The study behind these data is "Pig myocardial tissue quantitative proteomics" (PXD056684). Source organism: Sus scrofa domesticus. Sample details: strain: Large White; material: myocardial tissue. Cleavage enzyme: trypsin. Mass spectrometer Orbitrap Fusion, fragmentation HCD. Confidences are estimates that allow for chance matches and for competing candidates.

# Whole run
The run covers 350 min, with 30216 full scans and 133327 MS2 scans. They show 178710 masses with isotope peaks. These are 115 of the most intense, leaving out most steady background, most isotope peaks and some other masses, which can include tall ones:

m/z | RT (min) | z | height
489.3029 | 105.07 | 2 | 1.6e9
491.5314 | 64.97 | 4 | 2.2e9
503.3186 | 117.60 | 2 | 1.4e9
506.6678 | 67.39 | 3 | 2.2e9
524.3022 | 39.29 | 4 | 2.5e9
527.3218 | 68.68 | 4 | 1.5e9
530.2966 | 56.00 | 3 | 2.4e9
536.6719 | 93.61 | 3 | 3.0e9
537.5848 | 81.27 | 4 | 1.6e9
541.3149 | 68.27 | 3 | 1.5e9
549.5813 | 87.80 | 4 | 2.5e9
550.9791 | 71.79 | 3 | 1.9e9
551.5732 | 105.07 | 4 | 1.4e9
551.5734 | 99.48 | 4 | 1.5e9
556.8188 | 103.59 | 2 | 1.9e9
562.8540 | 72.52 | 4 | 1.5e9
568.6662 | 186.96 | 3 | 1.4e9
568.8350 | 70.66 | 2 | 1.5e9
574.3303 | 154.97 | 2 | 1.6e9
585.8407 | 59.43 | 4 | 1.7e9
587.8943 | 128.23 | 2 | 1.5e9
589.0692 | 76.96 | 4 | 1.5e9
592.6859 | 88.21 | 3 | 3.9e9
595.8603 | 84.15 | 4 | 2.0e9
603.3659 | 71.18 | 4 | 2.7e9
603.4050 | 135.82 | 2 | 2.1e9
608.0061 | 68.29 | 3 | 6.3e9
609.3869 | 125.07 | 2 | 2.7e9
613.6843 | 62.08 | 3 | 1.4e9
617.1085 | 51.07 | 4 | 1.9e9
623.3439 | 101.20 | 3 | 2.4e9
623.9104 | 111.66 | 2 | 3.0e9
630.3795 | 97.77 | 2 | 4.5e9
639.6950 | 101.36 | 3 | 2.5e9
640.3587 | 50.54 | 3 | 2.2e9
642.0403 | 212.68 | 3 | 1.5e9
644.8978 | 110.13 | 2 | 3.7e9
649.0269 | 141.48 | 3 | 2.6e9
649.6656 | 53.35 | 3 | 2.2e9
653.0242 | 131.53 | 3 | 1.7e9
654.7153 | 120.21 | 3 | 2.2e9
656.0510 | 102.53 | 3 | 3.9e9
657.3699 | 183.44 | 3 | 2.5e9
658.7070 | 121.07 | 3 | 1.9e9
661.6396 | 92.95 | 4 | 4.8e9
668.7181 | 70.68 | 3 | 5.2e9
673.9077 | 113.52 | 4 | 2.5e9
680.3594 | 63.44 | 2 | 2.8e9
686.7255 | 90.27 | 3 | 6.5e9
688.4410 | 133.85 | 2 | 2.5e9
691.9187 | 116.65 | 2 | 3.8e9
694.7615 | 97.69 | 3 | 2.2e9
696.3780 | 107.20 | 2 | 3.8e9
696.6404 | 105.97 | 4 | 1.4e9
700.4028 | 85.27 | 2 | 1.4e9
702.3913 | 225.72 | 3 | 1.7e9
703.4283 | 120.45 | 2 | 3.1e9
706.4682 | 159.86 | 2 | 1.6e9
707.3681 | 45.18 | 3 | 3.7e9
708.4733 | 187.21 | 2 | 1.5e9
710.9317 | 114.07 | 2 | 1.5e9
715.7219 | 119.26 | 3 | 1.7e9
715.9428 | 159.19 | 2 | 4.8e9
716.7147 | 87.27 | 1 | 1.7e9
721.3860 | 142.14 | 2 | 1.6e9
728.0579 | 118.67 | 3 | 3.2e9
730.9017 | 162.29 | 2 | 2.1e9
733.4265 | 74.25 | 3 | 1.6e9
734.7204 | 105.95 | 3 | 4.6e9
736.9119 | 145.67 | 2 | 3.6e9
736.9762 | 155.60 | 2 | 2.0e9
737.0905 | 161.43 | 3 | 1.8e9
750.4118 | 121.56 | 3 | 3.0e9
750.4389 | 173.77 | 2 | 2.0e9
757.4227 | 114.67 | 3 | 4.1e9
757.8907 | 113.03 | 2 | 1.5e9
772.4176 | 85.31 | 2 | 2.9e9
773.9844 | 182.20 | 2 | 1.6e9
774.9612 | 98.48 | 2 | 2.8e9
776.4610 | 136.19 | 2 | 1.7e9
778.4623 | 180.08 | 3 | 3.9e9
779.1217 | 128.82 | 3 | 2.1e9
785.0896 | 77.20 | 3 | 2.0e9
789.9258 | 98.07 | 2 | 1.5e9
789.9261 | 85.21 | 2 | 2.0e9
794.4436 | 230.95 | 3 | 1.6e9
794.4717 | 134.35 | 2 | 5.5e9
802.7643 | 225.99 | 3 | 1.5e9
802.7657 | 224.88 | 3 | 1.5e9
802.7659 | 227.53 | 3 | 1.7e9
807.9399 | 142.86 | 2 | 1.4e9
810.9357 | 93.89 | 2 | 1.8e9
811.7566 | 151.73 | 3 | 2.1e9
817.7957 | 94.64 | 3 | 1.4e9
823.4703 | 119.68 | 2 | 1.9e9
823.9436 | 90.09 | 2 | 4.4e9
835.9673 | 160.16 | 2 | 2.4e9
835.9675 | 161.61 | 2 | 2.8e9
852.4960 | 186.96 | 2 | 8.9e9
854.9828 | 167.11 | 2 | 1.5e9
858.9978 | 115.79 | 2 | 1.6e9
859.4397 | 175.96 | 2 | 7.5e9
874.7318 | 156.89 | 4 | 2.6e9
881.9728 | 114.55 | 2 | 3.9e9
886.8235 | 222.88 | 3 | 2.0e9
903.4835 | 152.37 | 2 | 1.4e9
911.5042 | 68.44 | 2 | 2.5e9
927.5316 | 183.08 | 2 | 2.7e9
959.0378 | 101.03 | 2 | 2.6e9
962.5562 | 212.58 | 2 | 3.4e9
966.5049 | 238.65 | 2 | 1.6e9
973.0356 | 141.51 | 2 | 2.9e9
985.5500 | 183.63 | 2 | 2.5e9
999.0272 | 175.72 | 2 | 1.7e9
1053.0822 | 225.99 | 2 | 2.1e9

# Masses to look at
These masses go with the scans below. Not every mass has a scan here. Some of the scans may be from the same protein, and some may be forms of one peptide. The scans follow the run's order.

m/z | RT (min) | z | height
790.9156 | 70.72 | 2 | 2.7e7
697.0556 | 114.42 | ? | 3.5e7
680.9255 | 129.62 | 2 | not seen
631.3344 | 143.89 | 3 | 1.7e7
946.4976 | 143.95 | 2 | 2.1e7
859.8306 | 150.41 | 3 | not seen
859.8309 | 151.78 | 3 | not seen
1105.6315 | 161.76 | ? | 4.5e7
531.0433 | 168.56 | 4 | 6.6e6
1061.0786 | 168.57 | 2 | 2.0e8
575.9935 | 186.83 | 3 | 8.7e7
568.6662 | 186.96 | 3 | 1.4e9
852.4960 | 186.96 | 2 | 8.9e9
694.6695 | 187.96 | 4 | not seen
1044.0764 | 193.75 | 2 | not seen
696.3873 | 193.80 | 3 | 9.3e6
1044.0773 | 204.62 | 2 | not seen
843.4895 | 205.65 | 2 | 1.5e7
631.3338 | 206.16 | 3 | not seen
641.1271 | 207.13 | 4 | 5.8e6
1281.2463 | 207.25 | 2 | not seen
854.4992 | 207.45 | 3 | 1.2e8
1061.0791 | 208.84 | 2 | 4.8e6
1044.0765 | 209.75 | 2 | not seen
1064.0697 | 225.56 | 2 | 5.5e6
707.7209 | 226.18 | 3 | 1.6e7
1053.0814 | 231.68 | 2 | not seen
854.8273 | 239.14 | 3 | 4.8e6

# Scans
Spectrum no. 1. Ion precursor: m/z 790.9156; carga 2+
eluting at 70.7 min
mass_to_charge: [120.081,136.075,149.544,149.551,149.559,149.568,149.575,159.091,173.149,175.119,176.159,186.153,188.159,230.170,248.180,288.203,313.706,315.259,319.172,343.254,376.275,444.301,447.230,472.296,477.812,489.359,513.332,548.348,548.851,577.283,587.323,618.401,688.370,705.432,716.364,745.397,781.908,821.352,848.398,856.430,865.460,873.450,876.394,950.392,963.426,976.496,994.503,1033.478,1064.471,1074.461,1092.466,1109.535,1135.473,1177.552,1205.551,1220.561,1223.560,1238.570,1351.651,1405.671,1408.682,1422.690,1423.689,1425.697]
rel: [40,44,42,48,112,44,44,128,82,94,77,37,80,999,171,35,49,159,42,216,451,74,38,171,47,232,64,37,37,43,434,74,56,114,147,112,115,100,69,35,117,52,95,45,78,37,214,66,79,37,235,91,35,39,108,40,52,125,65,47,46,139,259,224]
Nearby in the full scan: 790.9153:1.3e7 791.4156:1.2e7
Putative peptide: (tmt)-LEDEC(cam)SELK(tmt)
Assignment confidence: firm, 99%
Runners-up: none
Fragment assignments: [(230.170, "intact tag"), (315.259, "a1"), (343.254, "b1"), (376.275, "y1"), (444.301, "a2"), (472.296, "b2"), (489.359, "y2"), (587.323, "b3"), (618.401, "y3"), (688.370, "a4"), (705.432, "y4"), (716.364, "b4"), (781.908, "precursor-H2O^2+"), (848.398, "a5"), (865.460, "y5"), (876.394, "b5"), (963.426, "b6"), (976.496, "y6-H2O"), (994.503, "y6"), (1064.471, "a7"), (1074.461, "b7-H2O"), (1092.466, "b7"), (1109.535, "y7"), (1177.552, "a8"), (1205.551, "b8"), (1220.561, "y8-H2O"), (1238.570, "y8")]

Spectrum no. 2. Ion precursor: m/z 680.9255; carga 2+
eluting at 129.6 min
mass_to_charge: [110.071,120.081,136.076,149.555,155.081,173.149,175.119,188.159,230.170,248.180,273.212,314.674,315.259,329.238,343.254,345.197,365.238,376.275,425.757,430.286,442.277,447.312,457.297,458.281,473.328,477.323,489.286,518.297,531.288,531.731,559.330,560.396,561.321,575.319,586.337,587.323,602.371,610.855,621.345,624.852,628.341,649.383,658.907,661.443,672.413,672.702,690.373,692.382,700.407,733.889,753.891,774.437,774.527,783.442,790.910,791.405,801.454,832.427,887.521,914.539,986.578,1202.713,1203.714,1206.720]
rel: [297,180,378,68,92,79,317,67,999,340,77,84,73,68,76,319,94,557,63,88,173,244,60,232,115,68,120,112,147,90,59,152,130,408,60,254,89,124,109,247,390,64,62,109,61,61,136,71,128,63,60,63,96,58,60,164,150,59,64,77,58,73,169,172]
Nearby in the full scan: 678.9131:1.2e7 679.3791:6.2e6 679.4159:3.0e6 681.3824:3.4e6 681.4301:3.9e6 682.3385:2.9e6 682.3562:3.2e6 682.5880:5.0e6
Putative peptide: (tmt)-DLELTLAK(tmt)
Assignment confidence: firm, 99%
Runners-up: none
Fragment assignments: [(230.170, "intact tag"), (345.197, "b1"), (376.275, "y1"), (430.286, "a2"), (447.312, "y2"), (458.281, "b2"), (559.330, "a3"), (560.396, "y3"), (587.323, "b3"), (661.443, "y4"), (672.413, "precursor-NH3^2+"), (700.407, "b4"), (774.527, "y5"), (783.442, "b5-H2O"), (801.454, "b5"), (914.539, "b6")]

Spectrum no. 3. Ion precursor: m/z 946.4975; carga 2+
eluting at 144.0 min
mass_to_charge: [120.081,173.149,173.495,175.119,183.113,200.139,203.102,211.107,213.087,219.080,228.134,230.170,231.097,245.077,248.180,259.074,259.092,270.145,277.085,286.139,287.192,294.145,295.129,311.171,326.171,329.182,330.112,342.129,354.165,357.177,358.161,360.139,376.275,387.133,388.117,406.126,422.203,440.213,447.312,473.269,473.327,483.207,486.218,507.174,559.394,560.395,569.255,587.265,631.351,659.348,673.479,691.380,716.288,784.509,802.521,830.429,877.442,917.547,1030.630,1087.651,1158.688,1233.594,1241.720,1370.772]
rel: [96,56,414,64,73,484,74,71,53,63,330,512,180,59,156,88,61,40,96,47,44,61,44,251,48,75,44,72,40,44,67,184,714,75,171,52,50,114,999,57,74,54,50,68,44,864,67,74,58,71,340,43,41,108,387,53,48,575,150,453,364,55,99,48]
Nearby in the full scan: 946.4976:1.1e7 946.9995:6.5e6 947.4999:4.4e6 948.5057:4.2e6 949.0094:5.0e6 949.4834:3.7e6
Putative peptide: NLTEEM(ox)AGLDEIIAK(tmt)
Assignment confidence: firm, 99%
Runners-up: none
Fragment assignments: [(200.139, "a2"), (203.102, "int TE-CO"), (211.107, "b2-NH3"), (213.087, "int TE-H2O"), (219.080, "int M(ox)A"), (228.134, "b2"), (230.170, "intact tag"), (231.097, "int TE"), (245.077, "int DE"), (259.074, "int EM(ox)-H2O"), (259.092, "int EE"), (277.085, "int EM(ox)"), (286.139, "int GLD"), (311.171, "b3-H2O"), (329.182, "b3"), (342.129, "int TEE-H2O"), (357.177, "int AGLD"), (358.161, "int LDE"), (360.139, "int TEE"), (376.275, "y1"), (388.117, "int EEM(ox)-H2O"), (406.126, "int EEM(ox)"), (440.213, "b4-H2O"), (447.312, "y2"), (507.174, "int TEEM(ox)"), (560.395, "y3"), (569.255, "b5-H2O"), (587.265, "b5"), (673.479, "y4"), (716.288, "b6-H2O"), (784.509, "y5-H2O"), (802.521, "y5"), (917.547, "y6"), (1030.630, "y7"), (1087.651, "y8"), (1158.688, "y9"), (1241.720, "y10-CH4SO"), (1370.772, "y11-CH4SO")]

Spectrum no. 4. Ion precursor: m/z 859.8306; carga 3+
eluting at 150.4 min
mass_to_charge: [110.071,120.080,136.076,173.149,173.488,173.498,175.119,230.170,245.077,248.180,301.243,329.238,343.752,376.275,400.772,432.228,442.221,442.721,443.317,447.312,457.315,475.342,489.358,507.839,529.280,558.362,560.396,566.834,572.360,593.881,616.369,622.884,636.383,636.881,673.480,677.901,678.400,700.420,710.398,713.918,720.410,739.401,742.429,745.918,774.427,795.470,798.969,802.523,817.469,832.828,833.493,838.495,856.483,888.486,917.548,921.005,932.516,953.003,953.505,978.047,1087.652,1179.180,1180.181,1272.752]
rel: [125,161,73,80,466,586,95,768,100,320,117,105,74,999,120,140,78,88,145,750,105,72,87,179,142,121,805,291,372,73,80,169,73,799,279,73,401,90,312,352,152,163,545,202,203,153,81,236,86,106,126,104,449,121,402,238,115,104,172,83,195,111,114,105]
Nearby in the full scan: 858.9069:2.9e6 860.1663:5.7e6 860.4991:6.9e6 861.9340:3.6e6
Against scan 3, the neutral mass is about 685.49 Da heavier. Shared peaks include scan 3's y1, y2, y3, y4, y5, y6 and y8. Shifted by that mass: scan 3's b5 to 1272.752 (b7 here).
Putative peptide: (tmt)-VK(tmt)NLTEEM(ox)AGLDEIIAK(tmt)
Assignment confidence: firm, 99%
Runners-up: none
Fragment assignments: [(230.170, "intact tag"), (245.077, "int DE"), (301.243, "a1"), (329.238, "b1"), (343.752, "b2^2+"), (376.275, "y1"), (400.772, "b3^2+"), (447.312, "y2"), (457.315, "b4^2+"), (507.839, "b5^2+"), (560.396, "y3"), (572.360, "b6^2+"), (636.881, "b7^2+"), (673.480, "y4"), (710.398, "b8^2+"), (745.918, "b9^2+"), (774.427, "b10^2+"), (802.523, "y5"), (838.495, "precursor-CH4SO^3+"), (888.486, "b12^2+"), (917.548, "y6"), (953.003, "b13^2+"), (953.505, "b13^2+ 13C"), (1087.652, "y8"), (1272.752, "b7")]

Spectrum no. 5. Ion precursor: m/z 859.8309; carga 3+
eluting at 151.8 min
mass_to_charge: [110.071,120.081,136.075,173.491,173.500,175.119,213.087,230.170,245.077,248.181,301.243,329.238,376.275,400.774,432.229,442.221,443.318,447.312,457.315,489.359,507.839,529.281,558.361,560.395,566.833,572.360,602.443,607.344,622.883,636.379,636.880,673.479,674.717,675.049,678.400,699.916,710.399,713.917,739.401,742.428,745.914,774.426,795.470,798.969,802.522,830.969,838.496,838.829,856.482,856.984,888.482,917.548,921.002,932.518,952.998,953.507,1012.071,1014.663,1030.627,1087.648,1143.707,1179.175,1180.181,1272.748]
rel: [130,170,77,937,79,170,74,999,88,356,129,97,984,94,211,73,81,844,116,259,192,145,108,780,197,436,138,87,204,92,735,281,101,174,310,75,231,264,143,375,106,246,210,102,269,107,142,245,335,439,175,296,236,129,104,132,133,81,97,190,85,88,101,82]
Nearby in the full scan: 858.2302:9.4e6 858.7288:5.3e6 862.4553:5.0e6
Same precursor as scan 4. Recurring here: scan 4's b13^2+, y1, y2, y3, y4, y5, y6 and y8.
Putative peptide: (tmt)-VK(tmt)NLTEEM(ox)AGLDEIIAK(tmt)
Assignment confidence: firm, 99%
Runners-up: none
Fragment assignments: [(230.170, "intact tag"), (245.077, "int DE"), (301.243, "a1"), (329.238, "b1"), (376.275, "y1"), (400.774, "b3^2+"), (447.312, "y2"), (457.315, "b4^2+"), (507.839, "b5^2+"), (560.395, "y3"), (572.360, "b6^2+"), (636.880, "b7^2+"), (673.479, "y4"), (710.399, "b8^2+"), (745.914, "b9^2+"), (774.426, "b10^2+"), (802.522, "y5"), (830.969, "b11^2+"), (838.496, "precursor-CH4SO^3+"), (838.829, "precursor-CH4SO^3+ 13C"), (888.482, "b12^2+"), (917.548, "y6"), (952.998, "b13^2+"), (953.507, "b13^2+ 13C"), (1014.663, "b5"), (1030.627, "y7"), (1087.648, "y8"), (1143.707, "b6"), (1272.748, "b7")]

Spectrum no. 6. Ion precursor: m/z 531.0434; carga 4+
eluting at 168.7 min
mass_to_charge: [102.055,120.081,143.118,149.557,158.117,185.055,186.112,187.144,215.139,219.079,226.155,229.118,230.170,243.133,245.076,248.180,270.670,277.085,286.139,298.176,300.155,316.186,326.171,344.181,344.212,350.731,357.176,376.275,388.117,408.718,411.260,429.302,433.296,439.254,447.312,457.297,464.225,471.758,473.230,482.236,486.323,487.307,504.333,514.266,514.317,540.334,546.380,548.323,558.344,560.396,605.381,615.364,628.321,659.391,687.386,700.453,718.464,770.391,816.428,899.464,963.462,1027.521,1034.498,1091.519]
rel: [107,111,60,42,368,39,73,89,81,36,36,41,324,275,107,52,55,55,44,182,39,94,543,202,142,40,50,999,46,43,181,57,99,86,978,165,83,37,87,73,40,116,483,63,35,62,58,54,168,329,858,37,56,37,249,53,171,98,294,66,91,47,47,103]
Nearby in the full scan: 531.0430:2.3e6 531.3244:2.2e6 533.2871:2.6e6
Compared with scan 3, this peptide measures about 229.16 Da heavier. Recurring here: scan 3's y1, y2 and y3. Moved by the same mass: that scan's b2 to 457.297, b3 to 558.344, b5 to 816.428.
Putative peptide: (tmt)-NLTEEM(ox)AGLDEIIAK(tmt)
Assignment confidence: firm, 99%
Runners-up: none
Fragment assignments: [(102.055, "E immonium"), (230.170, "intact tag"), (286.139, "int GLD"), (326.171, "int LTE-H2O"), (344.181, "int LTE"), (344.212, "b1"), (357.176, "int AGLD"), (376.275, "y1"), (429.302, "a2"), (447.312, "y2"), (457.297, "b2"), (540.334, "b3-H2O"), (558.344, "b3"), (560.396, "y3"), (659.391, "a4"), (687.386, "b4"), (816.428, "b5"), (899.464, "b6-CH4SO"), (963.462, "b6"), (1027.521, "b8-CH4SO"), (1034.498, "b7"), (1091.519, "b8")]

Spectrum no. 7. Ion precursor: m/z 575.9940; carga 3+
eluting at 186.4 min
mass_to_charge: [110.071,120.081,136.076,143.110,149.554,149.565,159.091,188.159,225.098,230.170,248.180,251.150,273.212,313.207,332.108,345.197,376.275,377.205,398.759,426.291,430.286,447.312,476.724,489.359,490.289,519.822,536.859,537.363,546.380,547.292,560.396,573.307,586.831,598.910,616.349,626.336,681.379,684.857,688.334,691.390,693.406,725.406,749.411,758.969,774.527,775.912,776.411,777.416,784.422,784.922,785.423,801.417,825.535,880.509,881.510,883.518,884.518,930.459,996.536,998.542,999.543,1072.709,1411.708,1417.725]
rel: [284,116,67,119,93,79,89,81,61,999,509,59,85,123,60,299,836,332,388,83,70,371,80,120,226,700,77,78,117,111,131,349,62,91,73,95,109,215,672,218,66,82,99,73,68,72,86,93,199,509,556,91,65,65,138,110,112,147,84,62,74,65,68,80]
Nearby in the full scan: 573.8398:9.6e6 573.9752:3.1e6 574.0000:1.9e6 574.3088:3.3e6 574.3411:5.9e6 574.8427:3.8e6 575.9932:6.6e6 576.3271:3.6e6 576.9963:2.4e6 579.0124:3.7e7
Compared with scan 2, the neutral mass is about 365.12 Da heavier. The peaks in common include that scan's b1, y1, y2, y3 and y5.
Putative peptide: (tmt)-DIDDLELTLAK(tmt), carrying a sodium ion in place of a proton (+21.982 Da) at an undetermined site
Assignment confidence: good, 90%
Runners-up: none
Fragment assignments: [(230.170, "intact tag"), (345.197, "b1"), (376.275, "y1"), (430.286, "a2"), (447.312, "y2"), (519.822, "y7^2+"), (560.396, "y3"), (573.307, "b3"), (626.336, "y9-NH3^2+"), (688.334, "b4"), (691.390, "y10^2+"), (774.527, "y5"), (801.417, "b5")]

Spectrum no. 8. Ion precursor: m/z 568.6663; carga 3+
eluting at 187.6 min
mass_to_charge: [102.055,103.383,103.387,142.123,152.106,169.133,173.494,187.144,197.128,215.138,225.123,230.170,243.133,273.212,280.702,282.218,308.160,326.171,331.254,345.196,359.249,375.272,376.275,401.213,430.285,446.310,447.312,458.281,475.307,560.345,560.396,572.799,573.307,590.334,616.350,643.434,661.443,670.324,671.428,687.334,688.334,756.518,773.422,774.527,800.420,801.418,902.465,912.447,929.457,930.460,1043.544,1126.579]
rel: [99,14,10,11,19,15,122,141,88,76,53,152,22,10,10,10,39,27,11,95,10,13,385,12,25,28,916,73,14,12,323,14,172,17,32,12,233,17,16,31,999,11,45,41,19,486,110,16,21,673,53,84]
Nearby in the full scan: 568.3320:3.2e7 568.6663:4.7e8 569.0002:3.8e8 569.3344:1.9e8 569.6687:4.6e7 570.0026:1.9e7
Against scan 7, the neutral mass is about 21.98 Da lighter. Recurring here: that scan's b1, b3, b4, b5, y1, y2, y3 and y5.
Putative peptide: (tmt)-DIDDLELTLAK(tmt)
Assignment confidence: firm, 99%
Runners-up: none
Fragment assignments: [(102.055, "E immonium"), (187.144, "int LT-CO"), (197.128, "int LT-H2O"), (215.138, "int LT"), (225.123, "int LE-H2O"), (230.170, "intact tag"), (243.133, "int LE"), (280.702, "y3^2+"), (345.196, "b1"), (359.249, "y1-NH3"), (376.275, "y1"), (430.285, "a2"), (447.312, "y2"), (458.281, "b2"), (560.396, "y3"), (573.307, "b3"), (643.434, "y4-H2O"), (661.443, "y4"), (670.324, "b4-H2O"), (688.334, "b4"), (756.518, "y5-H2O"), (773.422, "a5"), (774.527, "y5"), (801.418, "b5"), (902.465, "a6"), (912.447, "b6-H2O"), (930.460, "b6"), (1043.544, "b7"), (1126.579, "b8-H2O")]

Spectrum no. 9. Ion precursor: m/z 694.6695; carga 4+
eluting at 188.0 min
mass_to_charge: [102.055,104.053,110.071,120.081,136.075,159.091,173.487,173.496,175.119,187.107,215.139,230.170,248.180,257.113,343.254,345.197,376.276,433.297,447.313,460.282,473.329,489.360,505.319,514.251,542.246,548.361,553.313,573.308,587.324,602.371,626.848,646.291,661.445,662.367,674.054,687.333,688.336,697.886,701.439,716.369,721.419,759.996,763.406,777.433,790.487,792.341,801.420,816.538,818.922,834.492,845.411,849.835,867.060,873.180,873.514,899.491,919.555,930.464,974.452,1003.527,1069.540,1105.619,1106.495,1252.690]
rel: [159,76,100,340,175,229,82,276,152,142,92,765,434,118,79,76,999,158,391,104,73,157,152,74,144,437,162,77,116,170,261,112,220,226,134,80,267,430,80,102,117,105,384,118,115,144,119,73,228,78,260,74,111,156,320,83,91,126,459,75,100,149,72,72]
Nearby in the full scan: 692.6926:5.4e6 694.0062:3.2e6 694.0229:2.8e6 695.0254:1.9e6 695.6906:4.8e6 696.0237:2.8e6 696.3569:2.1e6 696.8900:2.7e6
Against scan 8, this peptide measures about 1071.67 Da heavier. The peaks in common include that scan's b1, b3, b4, b5, b6 and y1. Moved by the same mass, divided by the ion's charge: scan 8's y3^2+ to 816.538 (y8^2+ here).
Putative peptide: (tmt)-DIDDLELTLAK(tmt)VEK(tmt)EK(tmt)
Assignment confidence: firm, 99%
Runners-up: none
Fragment assignments: [(102.055, "E immonium"), (230.170, "intact tag"), (345.197, "b1"), (376.276, "y1"), (505.319, "y2"), (573.308, "b3"), (688.336, "b4"), (759.996, "y7^2+"), (801.420, "b5"), (816.538, "y8^2+"), (834.492, "b11-H2O^2+"), (867.060, "y9^2+"), (930.464, "b6")]

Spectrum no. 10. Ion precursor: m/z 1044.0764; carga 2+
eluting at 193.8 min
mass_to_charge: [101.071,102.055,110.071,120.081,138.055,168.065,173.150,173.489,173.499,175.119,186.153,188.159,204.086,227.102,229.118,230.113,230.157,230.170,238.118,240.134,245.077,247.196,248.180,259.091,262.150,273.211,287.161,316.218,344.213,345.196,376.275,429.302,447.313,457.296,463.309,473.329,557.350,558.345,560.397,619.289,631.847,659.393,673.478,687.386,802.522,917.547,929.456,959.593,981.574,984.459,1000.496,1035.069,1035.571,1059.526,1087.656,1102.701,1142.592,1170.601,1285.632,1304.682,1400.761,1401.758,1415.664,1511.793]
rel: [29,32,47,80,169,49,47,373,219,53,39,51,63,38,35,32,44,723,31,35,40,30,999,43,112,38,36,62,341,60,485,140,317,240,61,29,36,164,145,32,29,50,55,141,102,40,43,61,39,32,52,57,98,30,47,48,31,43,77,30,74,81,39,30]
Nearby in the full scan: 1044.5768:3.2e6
Compared with scan 6, the neutral mass is about 34.01 Da lighter. Recurring here: that scan's b1, b2, b3, b4, y1, y2 and y3. Moved by the same mass: that scan's b6 to 929.456, b7 to 1000.496.
Putative peptide: (tmt)-NLTEE(-h2o)MAGLDEIIAK(tmt)
Assignment confidence: good, 85%
Runners-up: none of these (speculative, 15%)
Fragment assignments: [(102.055, "E immonium"), (230.170, "intact tag"), (316.218, "a1"), (344.213, "b1"), (376.275, "y1"), (429.302, "a2"), (447.313, "y2"), (457.296, "b2"), (558.345, "b3"), (560.397, "y3"), (659.393, "a4"), (673.478, "y4"), (687.386, "b4"), (802.522, "y5"), (917.547, "y6"), (929.456, "b6"), (1000.496, "b7"), (1035.069, "precursor-H2O^2+"), (1035.571, "precursor-NH3^2+"), (1087.656, "y8"), (1170.601, "b9"), (1285.632, "b10"), (1400.761, "y11"), (1401.758, "y11 13C"), (1511.793, "y12-H2O")]

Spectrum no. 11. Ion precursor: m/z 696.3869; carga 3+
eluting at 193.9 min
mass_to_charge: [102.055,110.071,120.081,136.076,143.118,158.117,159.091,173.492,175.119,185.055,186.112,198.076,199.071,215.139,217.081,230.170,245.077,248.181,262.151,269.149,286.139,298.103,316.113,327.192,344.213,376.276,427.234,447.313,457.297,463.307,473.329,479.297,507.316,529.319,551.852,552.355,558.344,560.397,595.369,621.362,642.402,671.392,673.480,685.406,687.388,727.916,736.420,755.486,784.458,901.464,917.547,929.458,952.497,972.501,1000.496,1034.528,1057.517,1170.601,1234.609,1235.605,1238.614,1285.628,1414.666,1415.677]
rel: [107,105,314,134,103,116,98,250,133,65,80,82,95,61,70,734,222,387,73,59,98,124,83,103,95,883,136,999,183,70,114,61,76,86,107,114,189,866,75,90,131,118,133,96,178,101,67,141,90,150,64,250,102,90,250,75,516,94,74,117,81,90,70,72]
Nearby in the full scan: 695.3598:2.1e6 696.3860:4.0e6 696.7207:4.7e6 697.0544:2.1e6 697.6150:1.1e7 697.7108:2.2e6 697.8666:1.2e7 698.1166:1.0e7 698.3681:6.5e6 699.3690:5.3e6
Same neutral mass as scan 10, at another charge and at about the same time. Shared peaks include scan 10's b7, b9, b10, y1, y2, y3, y4 and y6.
Putative peptide: (tmt)-NLTEE(-h2o)MAGLDEIIAK(tmt)
Assignment confidence: good, 85%
Runners-up: none of these (speculative, 15%)
Fragment assignments: [(102.055, "E immonium"), (215.139, "int LT"), (217.081, "int DE-CO"), (230.170, "intact tag"), (245.077, "int DE"), (286.139, "int GLD"), (344.213, "b1"), (376.276, "y1"), (447.313, "y2"), (457.297, "b2"), (558.344, "b3"), (560.397, "y3"), (673.480, "y4"), (687.388, "b4"), (901.464, "a6"), (917.547, "y6"), (929.458, "b6"), (972.501, "a7"), (1000.496, "b7"), (1057.517, "b8"), (1170.601, "b9"), (1285.628, "b10"), (1414.666, "b11"), (1415.677, "b11 13C")]

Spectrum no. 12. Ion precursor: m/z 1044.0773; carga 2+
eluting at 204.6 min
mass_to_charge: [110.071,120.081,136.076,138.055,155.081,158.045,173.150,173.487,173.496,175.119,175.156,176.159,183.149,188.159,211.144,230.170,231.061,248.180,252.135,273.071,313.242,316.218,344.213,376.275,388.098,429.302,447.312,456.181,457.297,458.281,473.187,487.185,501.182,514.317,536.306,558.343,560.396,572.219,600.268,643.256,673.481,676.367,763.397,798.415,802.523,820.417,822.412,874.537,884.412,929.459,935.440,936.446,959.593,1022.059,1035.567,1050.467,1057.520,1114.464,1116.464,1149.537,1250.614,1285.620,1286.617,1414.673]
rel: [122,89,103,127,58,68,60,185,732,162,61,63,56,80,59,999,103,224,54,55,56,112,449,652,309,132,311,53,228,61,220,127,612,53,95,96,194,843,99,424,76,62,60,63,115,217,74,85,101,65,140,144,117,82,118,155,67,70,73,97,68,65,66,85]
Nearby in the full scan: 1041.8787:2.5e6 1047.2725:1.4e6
Putative peptide: (tmt)-NLTE(-h2o)EMAGLDEIIAK(tmt)
Assignment confidence: tentative, 45%
Runners-up: (tmt)-NLTEE(-h2o)MAGLDEIIAK(tmt) (tentative, 45%)
Fragment assignments (first sequence): [(230.170, "intact tag"), (316.218, "a1"), (344.213, "b1"), (376.275, "y1"), (429.302, "a2"), (447.312, "y2"), (457.297, "b2"), (558.343, "b3"), (560.396, "y3"), (673.481, "y4"), (798.415, "b5"), (802.523, "y5"), (929.459, "b6"), (1035.567, "precursor-NH3^2+"), (1057.520, "b8"), (1285.620, "b10"), (1286.617, "b10 13C"), (1414.673, "b11")]

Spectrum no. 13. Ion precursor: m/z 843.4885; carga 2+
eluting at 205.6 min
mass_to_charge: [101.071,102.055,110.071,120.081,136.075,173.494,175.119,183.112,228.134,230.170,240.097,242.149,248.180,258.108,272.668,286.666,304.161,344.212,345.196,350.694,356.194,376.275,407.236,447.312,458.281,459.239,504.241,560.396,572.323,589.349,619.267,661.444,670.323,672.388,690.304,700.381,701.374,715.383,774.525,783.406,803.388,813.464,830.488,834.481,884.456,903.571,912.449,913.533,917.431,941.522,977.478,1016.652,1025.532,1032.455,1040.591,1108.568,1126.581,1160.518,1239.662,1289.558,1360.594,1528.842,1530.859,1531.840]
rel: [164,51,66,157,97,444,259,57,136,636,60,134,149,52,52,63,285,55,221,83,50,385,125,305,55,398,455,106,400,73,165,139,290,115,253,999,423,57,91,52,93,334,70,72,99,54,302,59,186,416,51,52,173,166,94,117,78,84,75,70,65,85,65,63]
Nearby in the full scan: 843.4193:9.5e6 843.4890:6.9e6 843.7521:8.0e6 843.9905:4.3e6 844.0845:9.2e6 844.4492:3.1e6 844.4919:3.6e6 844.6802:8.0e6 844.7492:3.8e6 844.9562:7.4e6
Putative peptide: (tmt)-DID(-h2o)DLELTLAK(tmt)
Assignment confidence: tentative, 45%
Runners-up: (tmt)-DIDD(-h2o)LELTLAK(tmt) (tentative, 45%)
Fragment assignments (first sequence): [(102.055, "E immonium"), (230.170, "intact tag"), (345.196, "b1"), (376.275, "y1"), (447.312, "y2"), (458.281, "b2"), (560.396, "y3"), (661.444, "y4"), (670.323, "b4"), (774.525, "y5"), (783.406, "b5"), (834.481, "precursor-H2O^2+"), (884.456, "a6"), (903.571, "y6"), (912.449, "b6"), (1016.652, "y7"), (1025.532, "b7"), (1108.568, "b8-H2O"), (1126.581, "b8"), (1239.662, "b9")]

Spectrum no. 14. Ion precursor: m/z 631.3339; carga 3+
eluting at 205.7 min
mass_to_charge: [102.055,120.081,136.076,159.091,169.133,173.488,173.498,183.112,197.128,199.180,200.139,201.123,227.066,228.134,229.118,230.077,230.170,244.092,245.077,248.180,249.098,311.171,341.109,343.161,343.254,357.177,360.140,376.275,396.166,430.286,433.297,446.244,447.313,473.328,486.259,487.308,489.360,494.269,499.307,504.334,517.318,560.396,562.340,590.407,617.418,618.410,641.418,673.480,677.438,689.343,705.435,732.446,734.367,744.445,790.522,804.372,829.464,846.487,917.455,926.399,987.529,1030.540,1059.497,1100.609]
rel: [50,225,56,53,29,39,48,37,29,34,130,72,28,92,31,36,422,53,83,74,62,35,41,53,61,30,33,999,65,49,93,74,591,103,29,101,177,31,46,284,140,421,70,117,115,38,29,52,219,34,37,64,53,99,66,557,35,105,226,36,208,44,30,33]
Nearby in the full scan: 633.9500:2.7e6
Same neutral mass as scan 3, in a different charge state, but 62 min later. Shared peaks include scan 3's b2, y1, y2, y3 and y4.
Putative peptide: NLTEEM(ox)AGLDEIIAK(tmt)
Assignment confidence: fair, 80%
Runners-up: none of these (speculative, 20%)
Fragment assignments: [(102.055, "E immonium"), (200.139, "a2"), (228.134, "b2"), (230.170, "intact tag"), (311.171, "b3-H2O"), (357.177, "int AGLD"), (360.140, "int TEE"), (376.275, "y1"), (430.286, "y2-NH3"), (447.313, "y2"), (560.396, "y3"), (673.480, "y4")]

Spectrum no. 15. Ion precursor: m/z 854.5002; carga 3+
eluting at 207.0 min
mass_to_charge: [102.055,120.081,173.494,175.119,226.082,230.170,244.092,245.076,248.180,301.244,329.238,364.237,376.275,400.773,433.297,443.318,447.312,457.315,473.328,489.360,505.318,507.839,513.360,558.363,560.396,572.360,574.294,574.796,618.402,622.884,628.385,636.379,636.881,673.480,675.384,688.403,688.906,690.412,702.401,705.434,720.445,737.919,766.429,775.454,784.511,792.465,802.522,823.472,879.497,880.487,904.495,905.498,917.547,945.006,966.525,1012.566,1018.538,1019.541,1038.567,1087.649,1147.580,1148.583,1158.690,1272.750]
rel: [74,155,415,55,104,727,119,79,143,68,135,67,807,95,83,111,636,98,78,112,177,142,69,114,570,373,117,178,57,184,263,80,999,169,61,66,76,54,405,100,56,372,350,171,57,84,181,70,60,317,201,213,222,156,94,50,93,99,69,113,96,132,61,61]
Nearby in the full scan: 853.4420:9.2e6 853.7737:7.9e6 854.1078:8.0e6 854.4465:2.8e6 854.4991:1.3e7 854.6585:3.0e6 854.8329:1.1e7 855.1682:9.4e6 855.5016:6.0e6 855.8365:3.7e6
Against scan 4, the neutral mass is about 15.99 Da lighter. The peaks in common include that scan's b7^2+, y1, y2, y3, y4, y5, y6 and y8. Shifted by that mass, divided by the ion's charge: scan 4's b8^2+ to 702.401, b9^2+ to 737.919, b10^2+ to 766.429, b12^2+ to 880.487, b13^2+ to 945.006.
Putative peptide: (tmt)-VK(tmt)NLTEEMAGLDEIIAK(tmt)
Assignment confidence: firm, 99%
Runners-up: none
Fragment assignments: [(102.055, "E immonium"), (230.170, "intact tag"), (245.076, "int DE"), (301.244, "a1"), (329.238, "b1"), (376.275, "y1"), (400.773, "b3^2+"), (447.312, "y2"), (457.315, "b4^2+"), (507.839, "b5^2+"), (560.396, "y3"), (572.360, "b6^2+"), (636.881, "b7^2+"), (673.480, "y4"), (702.401, "b8^2+"), (737.919, "b9^2+"), (766.429, "b10^2+"), (784.511, "y5-H2O"), (802.522, "y5"), (880.487, "b12^2+"), (917.547, "y6"), (945.006, "b13^2+"), (1087.649, "y8"), (1158.690, "y9"), (1272.750, "b7")]

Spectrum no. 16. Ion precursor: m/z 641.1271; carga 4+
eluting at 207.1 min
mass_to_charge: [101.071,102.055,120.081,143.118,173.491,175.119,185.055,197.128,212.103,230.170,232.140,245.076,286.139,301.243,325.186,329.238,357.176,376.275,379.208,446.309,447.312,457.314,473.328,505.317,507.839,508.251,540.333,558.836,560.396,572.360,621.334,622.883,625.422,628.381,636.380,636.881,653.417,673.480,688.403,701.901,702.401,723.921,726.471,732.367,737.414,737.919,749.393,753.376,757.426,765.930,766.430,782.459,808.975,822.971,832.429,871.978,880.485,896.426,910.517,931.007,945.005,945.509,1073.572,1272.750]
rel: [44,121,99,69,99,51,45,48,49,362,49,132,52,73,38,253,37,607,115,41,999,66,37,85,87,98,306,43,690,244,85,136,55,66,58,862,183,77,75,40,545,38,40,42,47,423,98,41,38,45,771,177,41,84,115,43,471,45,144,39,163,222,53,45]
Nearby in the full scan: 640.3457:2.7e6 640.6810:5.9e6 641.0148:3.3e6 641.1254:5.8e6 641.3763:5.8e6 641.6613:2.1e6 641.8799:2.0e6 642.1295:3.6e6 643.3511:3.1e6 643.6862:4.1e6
The same neutral mass as scan 15, at another charge and at about the same time. Shared peaks include that scan's b9^2+, b10^2+, b12^2+, b13^2+, y1, y2, y3 and y4.
Putative peptide: (tmt)-VK(tmt)NLTEEMAGLDEIIAK(tmt)
Assignment confidence: firm, 99%
Runners-up: none
Fragment assignments: [(102.055, "E immonium"), (230.170, "intact tag"), (245.076, "int DE"), (286.139, "int GLD"), (301.243, "a1"), (329.238, "b1"), (357.176, "int AGLD"), (376.275, "y1"), (447.312, "y2"), (457.314, "b4^2+"), (507.839, "b5^2+"), (560.396, "y3"), (572.360, "b6^2+"), (636.881, "b7^2+"), (673.480, "y4"), (702.401, "b8^2+"), (737.919, "b9^2+"), (757.426, "b10-H2O^2+"), (766.430, "b10^2+"), (822.971, "b11^2+"), (871.978, "b12-NH3^2+"), (880.485, "b12^2+"), (945.005, "b13^2+"), (945.509, "b13^2+ 13C"), (1272.750, "b7")]
Likely also present: (tmt)-VPNLEQLM(ox)QLEFGR (3+), giving y1 175.119, y2 232.140, y3 379.208, y4 508.251, b3 540.333, y5 621.334, b4 653.417, y6 749.393, b5 782.459, y7 896.426, b6 910.517

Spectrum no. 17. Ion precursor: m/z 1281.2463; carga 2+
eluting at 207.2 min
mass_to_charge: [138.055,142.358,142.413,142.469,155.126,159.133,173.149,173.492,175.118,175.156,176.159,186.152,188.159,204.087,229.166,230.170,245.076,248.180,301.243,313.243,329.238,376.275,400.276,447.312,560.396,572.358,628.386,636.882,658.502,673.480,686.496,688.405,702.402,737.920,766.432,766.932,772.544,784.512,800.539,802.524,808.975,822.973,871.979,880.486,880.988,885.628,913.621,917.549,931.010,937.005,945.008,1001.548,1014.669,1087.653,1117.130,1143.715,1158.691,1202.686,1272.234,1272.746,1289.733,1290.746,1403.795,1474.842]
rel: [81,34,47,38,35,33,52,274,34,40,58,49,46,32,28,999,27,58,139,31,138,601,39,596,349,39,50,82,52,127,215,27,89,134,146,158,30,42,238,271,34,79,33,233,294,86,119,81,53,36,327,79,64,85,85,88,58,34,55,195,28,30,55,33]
Same neutral mass as scan 15, at another charge and at about the same time. The peaks in common include scan 15's y1, y2, y3, y4, y5, y6, y8 and y9.
Putative peptide: (tmt)-VK(tmt)NLTEEMAGLDEIIAK(tmt)
Assignment confidence: firm, 99%
Runners-up: none
Fragment assignments: [(230.170, "intact tag"), (245.076, "int DE"), (301.243, "a1"), (329.238, "b1"), (376.275, "y1"), (447.312, "y2"), (560.396, "y3"), (658.502, "a2"), (673.480, "y4"), (686.496, "b2"), (702.402, "b8^2+"), (737.920, "b9^2+"), (766.432, "b10^2+"), (766.932, "b10^2+ 13C"), (772.544, "a3"), (784.512, "y5-H2O"), (800.539, "b3"), (802.524, "y5"), (822.973, "b11^2+"), (871.979, "b12-NH3^2+"), (880.486, "b12^2+"), (880.988, "b12^2+ 13C"), (885.628, "a4"), (913.621, "b4"), (917.549, "y6"), (945.008, "b13^2+"), (1001.548, "b14^2+"), (1014.669, "b5"), (1087.653, "y8"), (1117.130, "y16^2+"), (1143.715, "b6"), (1158.691, "y9"), (1272.234, "precursor-H2O^2+"), (1272.746, "b7"), (1289.733, "y10"), (1290.746, "y10 13C"), (1403.795, "b8"), (1474.842, "b9")]

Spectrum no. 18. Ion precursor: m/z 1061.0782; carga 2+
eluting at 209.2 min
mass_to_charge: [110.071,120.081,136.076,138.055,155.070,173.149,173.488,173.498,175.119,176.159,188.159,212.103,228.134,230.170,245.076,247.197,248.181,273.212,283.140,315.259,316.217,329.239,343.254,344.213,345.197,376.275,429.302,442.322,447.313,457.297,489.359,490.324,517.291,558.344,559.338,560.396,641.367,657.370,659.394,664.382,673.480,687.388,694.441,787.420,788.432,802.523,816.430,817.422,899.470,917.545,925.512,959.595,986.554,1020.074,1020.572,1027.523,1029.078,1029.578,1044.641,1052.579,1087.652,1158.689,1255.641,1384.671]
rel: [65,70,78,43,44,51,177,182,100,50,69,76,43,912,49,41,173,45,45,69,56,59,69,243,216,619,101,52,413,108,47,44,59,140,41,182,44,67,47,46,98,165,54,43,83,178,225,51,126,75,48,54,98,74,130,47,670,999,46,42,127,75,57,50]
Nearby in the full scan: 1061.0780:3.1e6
The same neutral mass as scan 6, at another charge, but 41 min later. Shared peaks include that scan's b1, b2, b3, b4, b5, y1, y2 and y3.
Putative peptide: (tmt)-NLTEEM(ox)AGLDEIIAK(tmt)
Assignment confidence: firm, 99%
Runners-up: none
Fragment assignments: [(230.170, "intact tag"), (316.217, "a1"), (344.213, "b1"), (376.275, "y1"), (429.302, "a2"), (447.313, "y2"), (457.297, "b2"), (558.344, "b3"), (560.396, "y3"), (659.394, "a4"), (673.480, "y4"), (687.388, "b4"), (788.432, "a5"), (802.523, "y5"), (816.430, "b5"), (899.470, "b6-CH4SO"), (917.545, "y6"), (1027.523, "b8-CH4SO"), (1029.078, "precursor-CH4SO^2+"), (1029.578, "precursor-CH4SO^2+ 13C"), (1087.652, "y8"), (1158.689, "y9"), (1255.641, "b10-CH4SO"), (1384.671, "b11-CH4SO")]

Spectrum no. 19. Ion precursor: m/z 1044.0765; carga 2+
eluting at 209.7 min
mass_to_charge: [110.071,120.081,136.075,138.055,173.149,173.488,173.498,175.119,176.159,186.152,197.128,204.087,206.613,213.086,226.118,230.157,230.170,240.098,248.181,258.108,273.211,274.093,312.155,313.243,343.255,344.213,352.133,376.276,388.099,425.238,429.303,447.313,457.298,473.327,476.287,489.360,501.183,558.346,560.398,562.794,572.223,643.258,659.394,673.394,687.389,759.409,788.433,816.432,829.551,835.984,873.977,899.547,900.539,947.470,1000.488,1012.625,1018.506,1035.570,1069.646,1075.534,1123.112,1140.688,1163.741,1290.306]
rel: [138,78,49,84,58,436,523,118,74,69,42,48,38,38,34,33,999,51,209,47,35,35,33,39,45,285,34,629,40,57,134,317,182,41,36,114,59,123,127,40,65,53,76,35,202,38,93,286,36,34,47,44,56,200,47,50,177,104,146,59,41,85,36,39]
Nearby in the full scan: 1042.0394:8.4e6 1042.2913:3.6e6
Putative peptide: (tmt)-NLTEEMAGLD(-h2o)EIIAK(tmt)
Assignment confidence: tentative, 50%
Runners-up: (tmt)-NLTEEMAGLDE(-h2o)IIAK(tmt) (tentative, 40%)
Fragment assignments (first sequence): [(230.170, "intact tag"), (344.213, "b1"), (376.276, "y1"), (429.303, "a2"), (447.313, "y2"), (457.298, "b2"), (558.346, "b3"), (560.398, "y3"), (659.394, "a4"), (687.389, "b4"), (788.433, "a5"), (816.432, "b5"), (899.547, "y6"), (947.470, "b6"), (1012.625, "y7"), (1018.506, "b7"), (1035.570, "precursor-NH3^2+"), (1069.646, "y8"), (1075.534, "b8"), (1140.688, "y9")]

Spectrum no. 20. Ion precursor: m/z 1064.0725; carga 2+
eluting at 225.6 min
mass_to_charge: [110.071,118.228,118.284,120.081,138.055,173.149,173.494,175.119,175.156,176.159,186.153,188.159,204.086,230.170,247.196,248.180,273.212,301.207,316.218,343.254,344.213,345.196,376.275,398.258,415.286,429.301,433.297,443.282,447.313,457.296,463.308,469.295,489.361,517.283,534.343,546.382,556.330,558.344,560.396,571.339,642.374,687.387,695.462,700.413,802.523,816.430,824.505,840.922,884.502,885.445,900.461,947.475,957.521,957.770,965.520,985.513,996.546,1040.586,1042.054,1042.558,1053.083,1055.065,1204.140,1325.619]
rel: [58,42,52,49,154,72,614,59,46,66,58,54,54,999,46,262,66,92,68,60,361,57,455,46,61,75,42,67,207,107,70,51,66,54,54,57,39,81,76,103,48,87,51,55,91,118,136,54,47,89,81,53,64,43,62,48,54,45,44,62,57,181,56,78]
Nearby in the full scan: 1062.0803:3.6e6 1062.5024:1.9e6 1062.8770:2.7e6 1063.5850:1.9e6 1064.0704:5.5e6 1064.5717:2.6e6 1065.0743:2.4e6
Relative to scan 6, the neutral mass is about 5.99 Da heavier. Shared peaks include that scan's b1, b2, b3, b4, b5, y1, y2 and y3.
Putative peptide: (tmt)-NLTEEMAGLDEIIAK(tmt) with a sodium ion in place of a proton (+21.982 Da) (unlocalised)
Assignment confidence: good, 90%
Runners-up: none
Fragment assignments: [(230.170, "intact tag"), (316.218, "a1"), (344.213, "b1"), (376.275, "y1"), (429.301, "a2"), (447.313, "y2"), (457.296, "b2"), (558.344, "b3"), (560.396, "y3"), (687.387, "b4"), (816.430, "b5"), (824.505, "y5"), (947.475, "b6"), (1055.065, "precursor-H2O^2+")]

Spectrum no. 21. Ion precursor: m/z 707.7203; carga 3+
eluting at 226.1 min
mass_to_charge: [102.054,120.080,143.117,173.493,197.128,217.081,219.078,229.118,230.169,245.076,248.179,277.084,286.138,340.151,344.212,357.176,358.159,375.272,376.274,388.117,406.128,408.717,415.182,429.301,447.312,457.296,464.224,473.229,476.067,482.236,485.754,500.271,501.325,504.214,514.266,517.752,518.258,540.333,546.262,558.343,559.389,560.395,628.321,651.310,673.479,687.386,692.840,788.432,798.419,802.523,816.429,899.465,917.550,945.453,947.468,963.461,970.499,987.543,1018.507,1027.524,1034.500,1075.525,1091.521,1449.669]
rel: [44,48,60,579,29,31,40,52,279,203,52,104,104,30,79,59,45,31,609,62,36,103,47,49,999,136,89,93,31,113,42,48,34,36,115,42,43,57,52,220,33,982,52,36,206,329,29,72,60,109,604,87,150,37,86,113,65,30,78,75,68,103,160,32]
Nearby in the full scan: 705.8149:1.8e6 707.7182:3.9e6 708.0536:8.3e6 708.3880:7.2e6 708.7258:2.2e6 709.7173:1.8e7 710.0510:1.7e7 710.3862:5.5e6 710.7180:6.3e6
The same neutral mass as scan 18, at another charge, but 17 min later. The peaks in common include scan 18's b4, b5, y1, y2, y3, y4, y5 and y6.
Putative peptide: (tmt)-NLTEEM(ox)AGLDEIIAK(tmt)
Assignment confidence: firm, 99%
Runners-up: none
Fragment assignments: [(102.054, "E immonium"), (217.081, "int DE-CO"), (219.078, "int M(ox)A"), (229.118, "int LD"), (230.169, "intact tag"), (245.076, "int DE"), (277.084, "int EM(ox)"), (286.138, "int GLD"), (340.151, "int LDE-H2O"), (344.212, "b1"), (357.176, "int AGLD"), (358.159, "int LDE"), (376.274, "y1"), (388.117, "int EEM(ox)-H2O"), (406.128, "int EEM(ox)"), (415.182, "int GLDE"), (429.301, "a2"), (447.312, "y2"), (457.296, "b2"), (540.333, "b3-H2O"), (558.343, "b3"), (560.395, "y3"), (673.479, "y4"), (687.386, "b4"), (788.432, "a5"), (798.419, "b5-H2O"), (802.523, "y5"), (816.429, "b5"), (899.465, "b6-CH4SO"), (917.550, "y6"), (945.453, "b6-H2O"), (963.461, "b6"), (970.499, "b7-CH4SO"), (1027.524, "b8-CH4SO"), (1034.500, "b7"), (1091.521, "b8")]

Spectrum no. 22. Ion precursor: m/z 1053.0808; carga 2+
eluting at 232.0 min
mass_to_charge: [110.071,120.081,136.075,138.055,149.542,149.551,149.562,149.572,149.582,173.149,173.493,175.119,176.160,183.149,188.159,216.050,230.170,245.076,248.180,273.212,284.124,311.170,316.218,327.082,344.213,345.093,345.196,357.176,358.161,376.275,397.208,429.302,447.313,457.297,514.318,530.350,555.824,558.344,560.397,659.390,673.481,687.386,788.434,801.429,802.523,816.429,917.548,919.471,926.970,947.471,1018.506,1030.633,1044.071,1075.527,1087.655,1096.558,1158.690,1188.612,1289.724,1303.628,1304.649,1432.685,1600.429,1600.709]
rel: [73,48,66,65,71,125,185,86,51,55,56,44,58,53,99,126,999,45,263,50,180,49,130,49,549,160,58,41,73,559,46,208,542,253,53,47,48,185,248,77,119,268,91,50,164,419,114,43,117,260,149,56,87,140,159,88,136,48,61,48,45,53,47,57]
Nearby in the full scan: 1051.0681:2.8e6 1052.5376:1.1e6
Against scan 21, this peptide measures about 15.99 Da lighter. Shared peaks include scan 21's b4, b5, y1, y2, y3, y4, y5 and y6. Shifted by that mass: that scan's b6 to 947.471, b7 to 1018.506, b8 to 1075.527.
Putative peptide: (tmt)-NLTEEMAGLDEIIAK(tmt)
Assignment confidence: firm, 99%
Runners-up: none
Fragment assignments: [(230.170, "intact tag"), (245.076, "int DE"), (316.218, "a1"), (344.213, "b1"), (357.176, "int AGLD"), (358.161, "int LDE"), (376.275, "y1"), (429.302, "a2"), (447.313, "y2"), (457.297, "b2"), (530.350, "a3"), (558.344, "b3"), (560.397, "y3"), (659.390, "a4"), (673.481, "y4"), (687.386, "b4"), (788.434, "a5"), (802.523, "y5"), (816.429, "b5"), (917.548, "y6"), (919.471, "a6"), (947.471, "b6"), (1018.506, "b7"), (1030.633, "y7"), (1044.071, "precursor-H2O^2+"), (1075.527, "b8"), (1087.655, "y8"), (1158.690, "y9"), (1188.612, "b9"), (1289.724, "y10"), (1303.628, "b10"), (1432.685, "b11")]

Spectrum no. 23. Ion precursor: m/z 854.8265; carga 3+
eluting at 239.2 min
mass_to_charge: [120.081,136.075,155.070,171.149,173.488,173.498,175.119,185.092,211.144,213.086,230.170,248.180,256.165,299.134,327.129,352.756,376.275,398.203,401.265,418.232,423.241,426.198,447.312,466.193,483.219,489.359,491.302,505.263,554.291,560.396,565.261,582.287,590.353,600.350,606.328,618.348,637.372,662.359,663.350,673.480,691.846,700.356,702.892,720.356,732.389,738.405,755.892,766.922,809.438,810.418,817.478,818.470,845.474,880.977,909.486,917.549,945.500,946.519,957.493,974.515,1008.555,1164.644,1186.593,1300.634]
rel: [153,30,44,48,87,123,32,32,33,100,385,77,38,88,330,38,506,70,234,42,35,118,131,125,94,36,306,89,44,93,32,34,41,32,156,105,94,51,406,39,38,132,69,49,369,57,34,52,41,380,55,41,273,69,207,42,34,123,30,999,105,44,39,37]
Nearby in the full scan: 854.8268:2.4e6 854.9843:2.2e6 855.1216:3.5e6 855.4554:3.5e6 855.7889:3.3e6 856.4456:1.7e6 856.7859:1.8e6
Against scan 16, the neutral mass is about 0.98 Da heavier. Recurring here: that scan's y1, y2, y3 and y4. Moved by the same mass, divided by the ion's charge: scan 16's b7^2+ to 637.372, b8^2+ to 702.892, b9^2+ to 738.405, b10^2+ to 766.922, b12^2+ to 880.977.
Putative peptide: (tmt)-VK(tmt)N(deam)LTEEMAGLDEIIAK(tmt)
Assignment confidence: good, 95%
Runners-up: none
Fragment assignments: [(230.170, "intact tag"), (376.275, "y1"), (401.265, "b3^2+"), (447.312, "y2"), (560.396, "y3"), (637.372, "b7^2+"), (673.480, "y4"), (702.892, "b8^2+"), (738.405, "b9^2+"), (766.922, "b10^2+"), (880.977, "b12^2+"), (917.549, "y6"), (945.500, "b13^2+")]

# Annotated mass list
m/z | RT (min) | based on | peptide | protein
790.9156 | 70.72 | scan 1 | (tmt)-LEDEC(cam)SELK(tmt) | MYH7 (or a close relative)
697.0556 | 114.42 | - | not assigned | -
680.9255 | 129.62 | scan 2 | (tmt)-DLELTLAK(tmt) | MYH7 (or a close relative)
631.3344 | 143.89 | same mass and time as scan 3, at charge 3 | NLTEEM(ox)AGLDEIIAK(tmt) | MYH7
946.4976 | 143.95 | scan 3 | NLTEEM(ox)AGLDEIIAK(tmt) | MYH7
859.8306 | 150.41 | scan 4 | (tmt)-VK(tmt)NLTEEM(ox)AGLDEIIAK(tmt) | MYH7
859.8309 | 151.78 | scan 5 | (tmt)-VK(tmt)NLTEEM(ox)AGLDEIIAK(tmt) | MYH7
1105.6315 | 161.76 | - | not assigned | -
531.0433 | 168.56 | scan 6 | (tmt)-NLTEEM(ox)AGLDEIIAK(tmt) | MYH7
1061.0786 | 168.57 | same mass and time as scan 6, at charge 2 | (tmt)-NLTEEM(ox)AGLDEIIAK(tmt) | MYH7
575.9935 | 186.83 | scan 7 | (tmt)-DIDDLELTLAK(tmt) plus a sodium ion in place of a proton (+21.982 Da), site not determined | MYH7 (or a close relative)
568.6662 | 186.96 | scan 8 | (tmt)-DIDDLELTLAK(tmt) | MYH7 (or a close relative)
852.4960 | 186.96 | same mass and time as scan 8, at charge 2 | (tmt)-DIDDLELTLAK(tmt) | MYH7 (or a close relative)
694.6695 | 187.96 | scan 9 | (tmt)-DIDDLELTLAK(tmt)VEK(tmt)EK(tmt) | MYH7 (or a close relative)
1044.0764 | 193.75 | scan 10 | (tmt)-NLTEE(-h2o)MAGLDEIIAK(tmt) | MYH7
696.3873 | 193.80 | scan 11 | (tmt)-NLTEE(-h2o)MAGLDEIIAK(tmt) | MYH7
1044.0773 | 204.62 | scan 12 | (tmt)-NLTE(-h2o)EMAGLDEIIAK(tmt) (site uncertain) | MYH7
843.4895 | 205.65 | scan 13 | (tmt)-DID(-h2o)DLELTLAK(tmt) (site uncertain) | MYH7 (or a close relative)
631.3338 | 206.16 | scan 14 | NLTEEM(ox)AGLDEIIAK(tmt) (uncertain) | MYH7, if the peptide is right
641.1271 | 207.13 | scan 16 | (tmt)-VK(tmt)NLTEEMAGLDEIIAK(tmt) | MYH7
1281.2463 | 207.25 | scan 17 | (tmt)-VK(tmt)NLTEEMAGLDEIIAK(tmt) | MYH7
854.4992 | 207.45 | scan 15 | (tmt)-VK(tmt)NLTEEMAGLDEIIAK(tmt) | MYH7
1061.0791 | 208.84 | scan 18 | (tmt)-NLTEEM(ox)AGLDEIIAK(tmt) | MYH7
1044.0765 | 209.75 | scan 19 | (tmt)-NLTEEMAGLD(-h2o)EIIAK(tmt) (site uncertain) | MYH7
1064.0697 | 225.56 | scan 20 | (tmt)-NLTEEMAGLDEIIAK(tmt), carrying a sodium ion in place of a proton (+21.982 Da) at an undetermined site | MYH7
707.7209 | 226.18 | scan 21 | (tmt)-NLTEEM(ox)AGLDEIIAK(tmt) | MYH7
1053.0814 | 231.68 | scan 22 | (tmt)-NLTEEMAGLDEIIAK(tmt) | MYH7
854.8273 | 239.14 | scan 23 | (tmt)-VK(tmt)N(deam)LTEEMAGLDEIIAK(tmt) | MYH7

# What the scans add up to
- Scans 1, 2, 3, 4, 5, 6, 7, 8, 9, 10, 11, 12, 13, 15, 16, 17, 18, 19, 20, 21, 22 and 23: 6 peptides of Myosin-7 (MYH7, P79293). These scans cover residues 943-951, 953-968 and 975-991 of its 1935 residues. 4 of the peptides could also come from a close relative. Scan 14 may belong here too.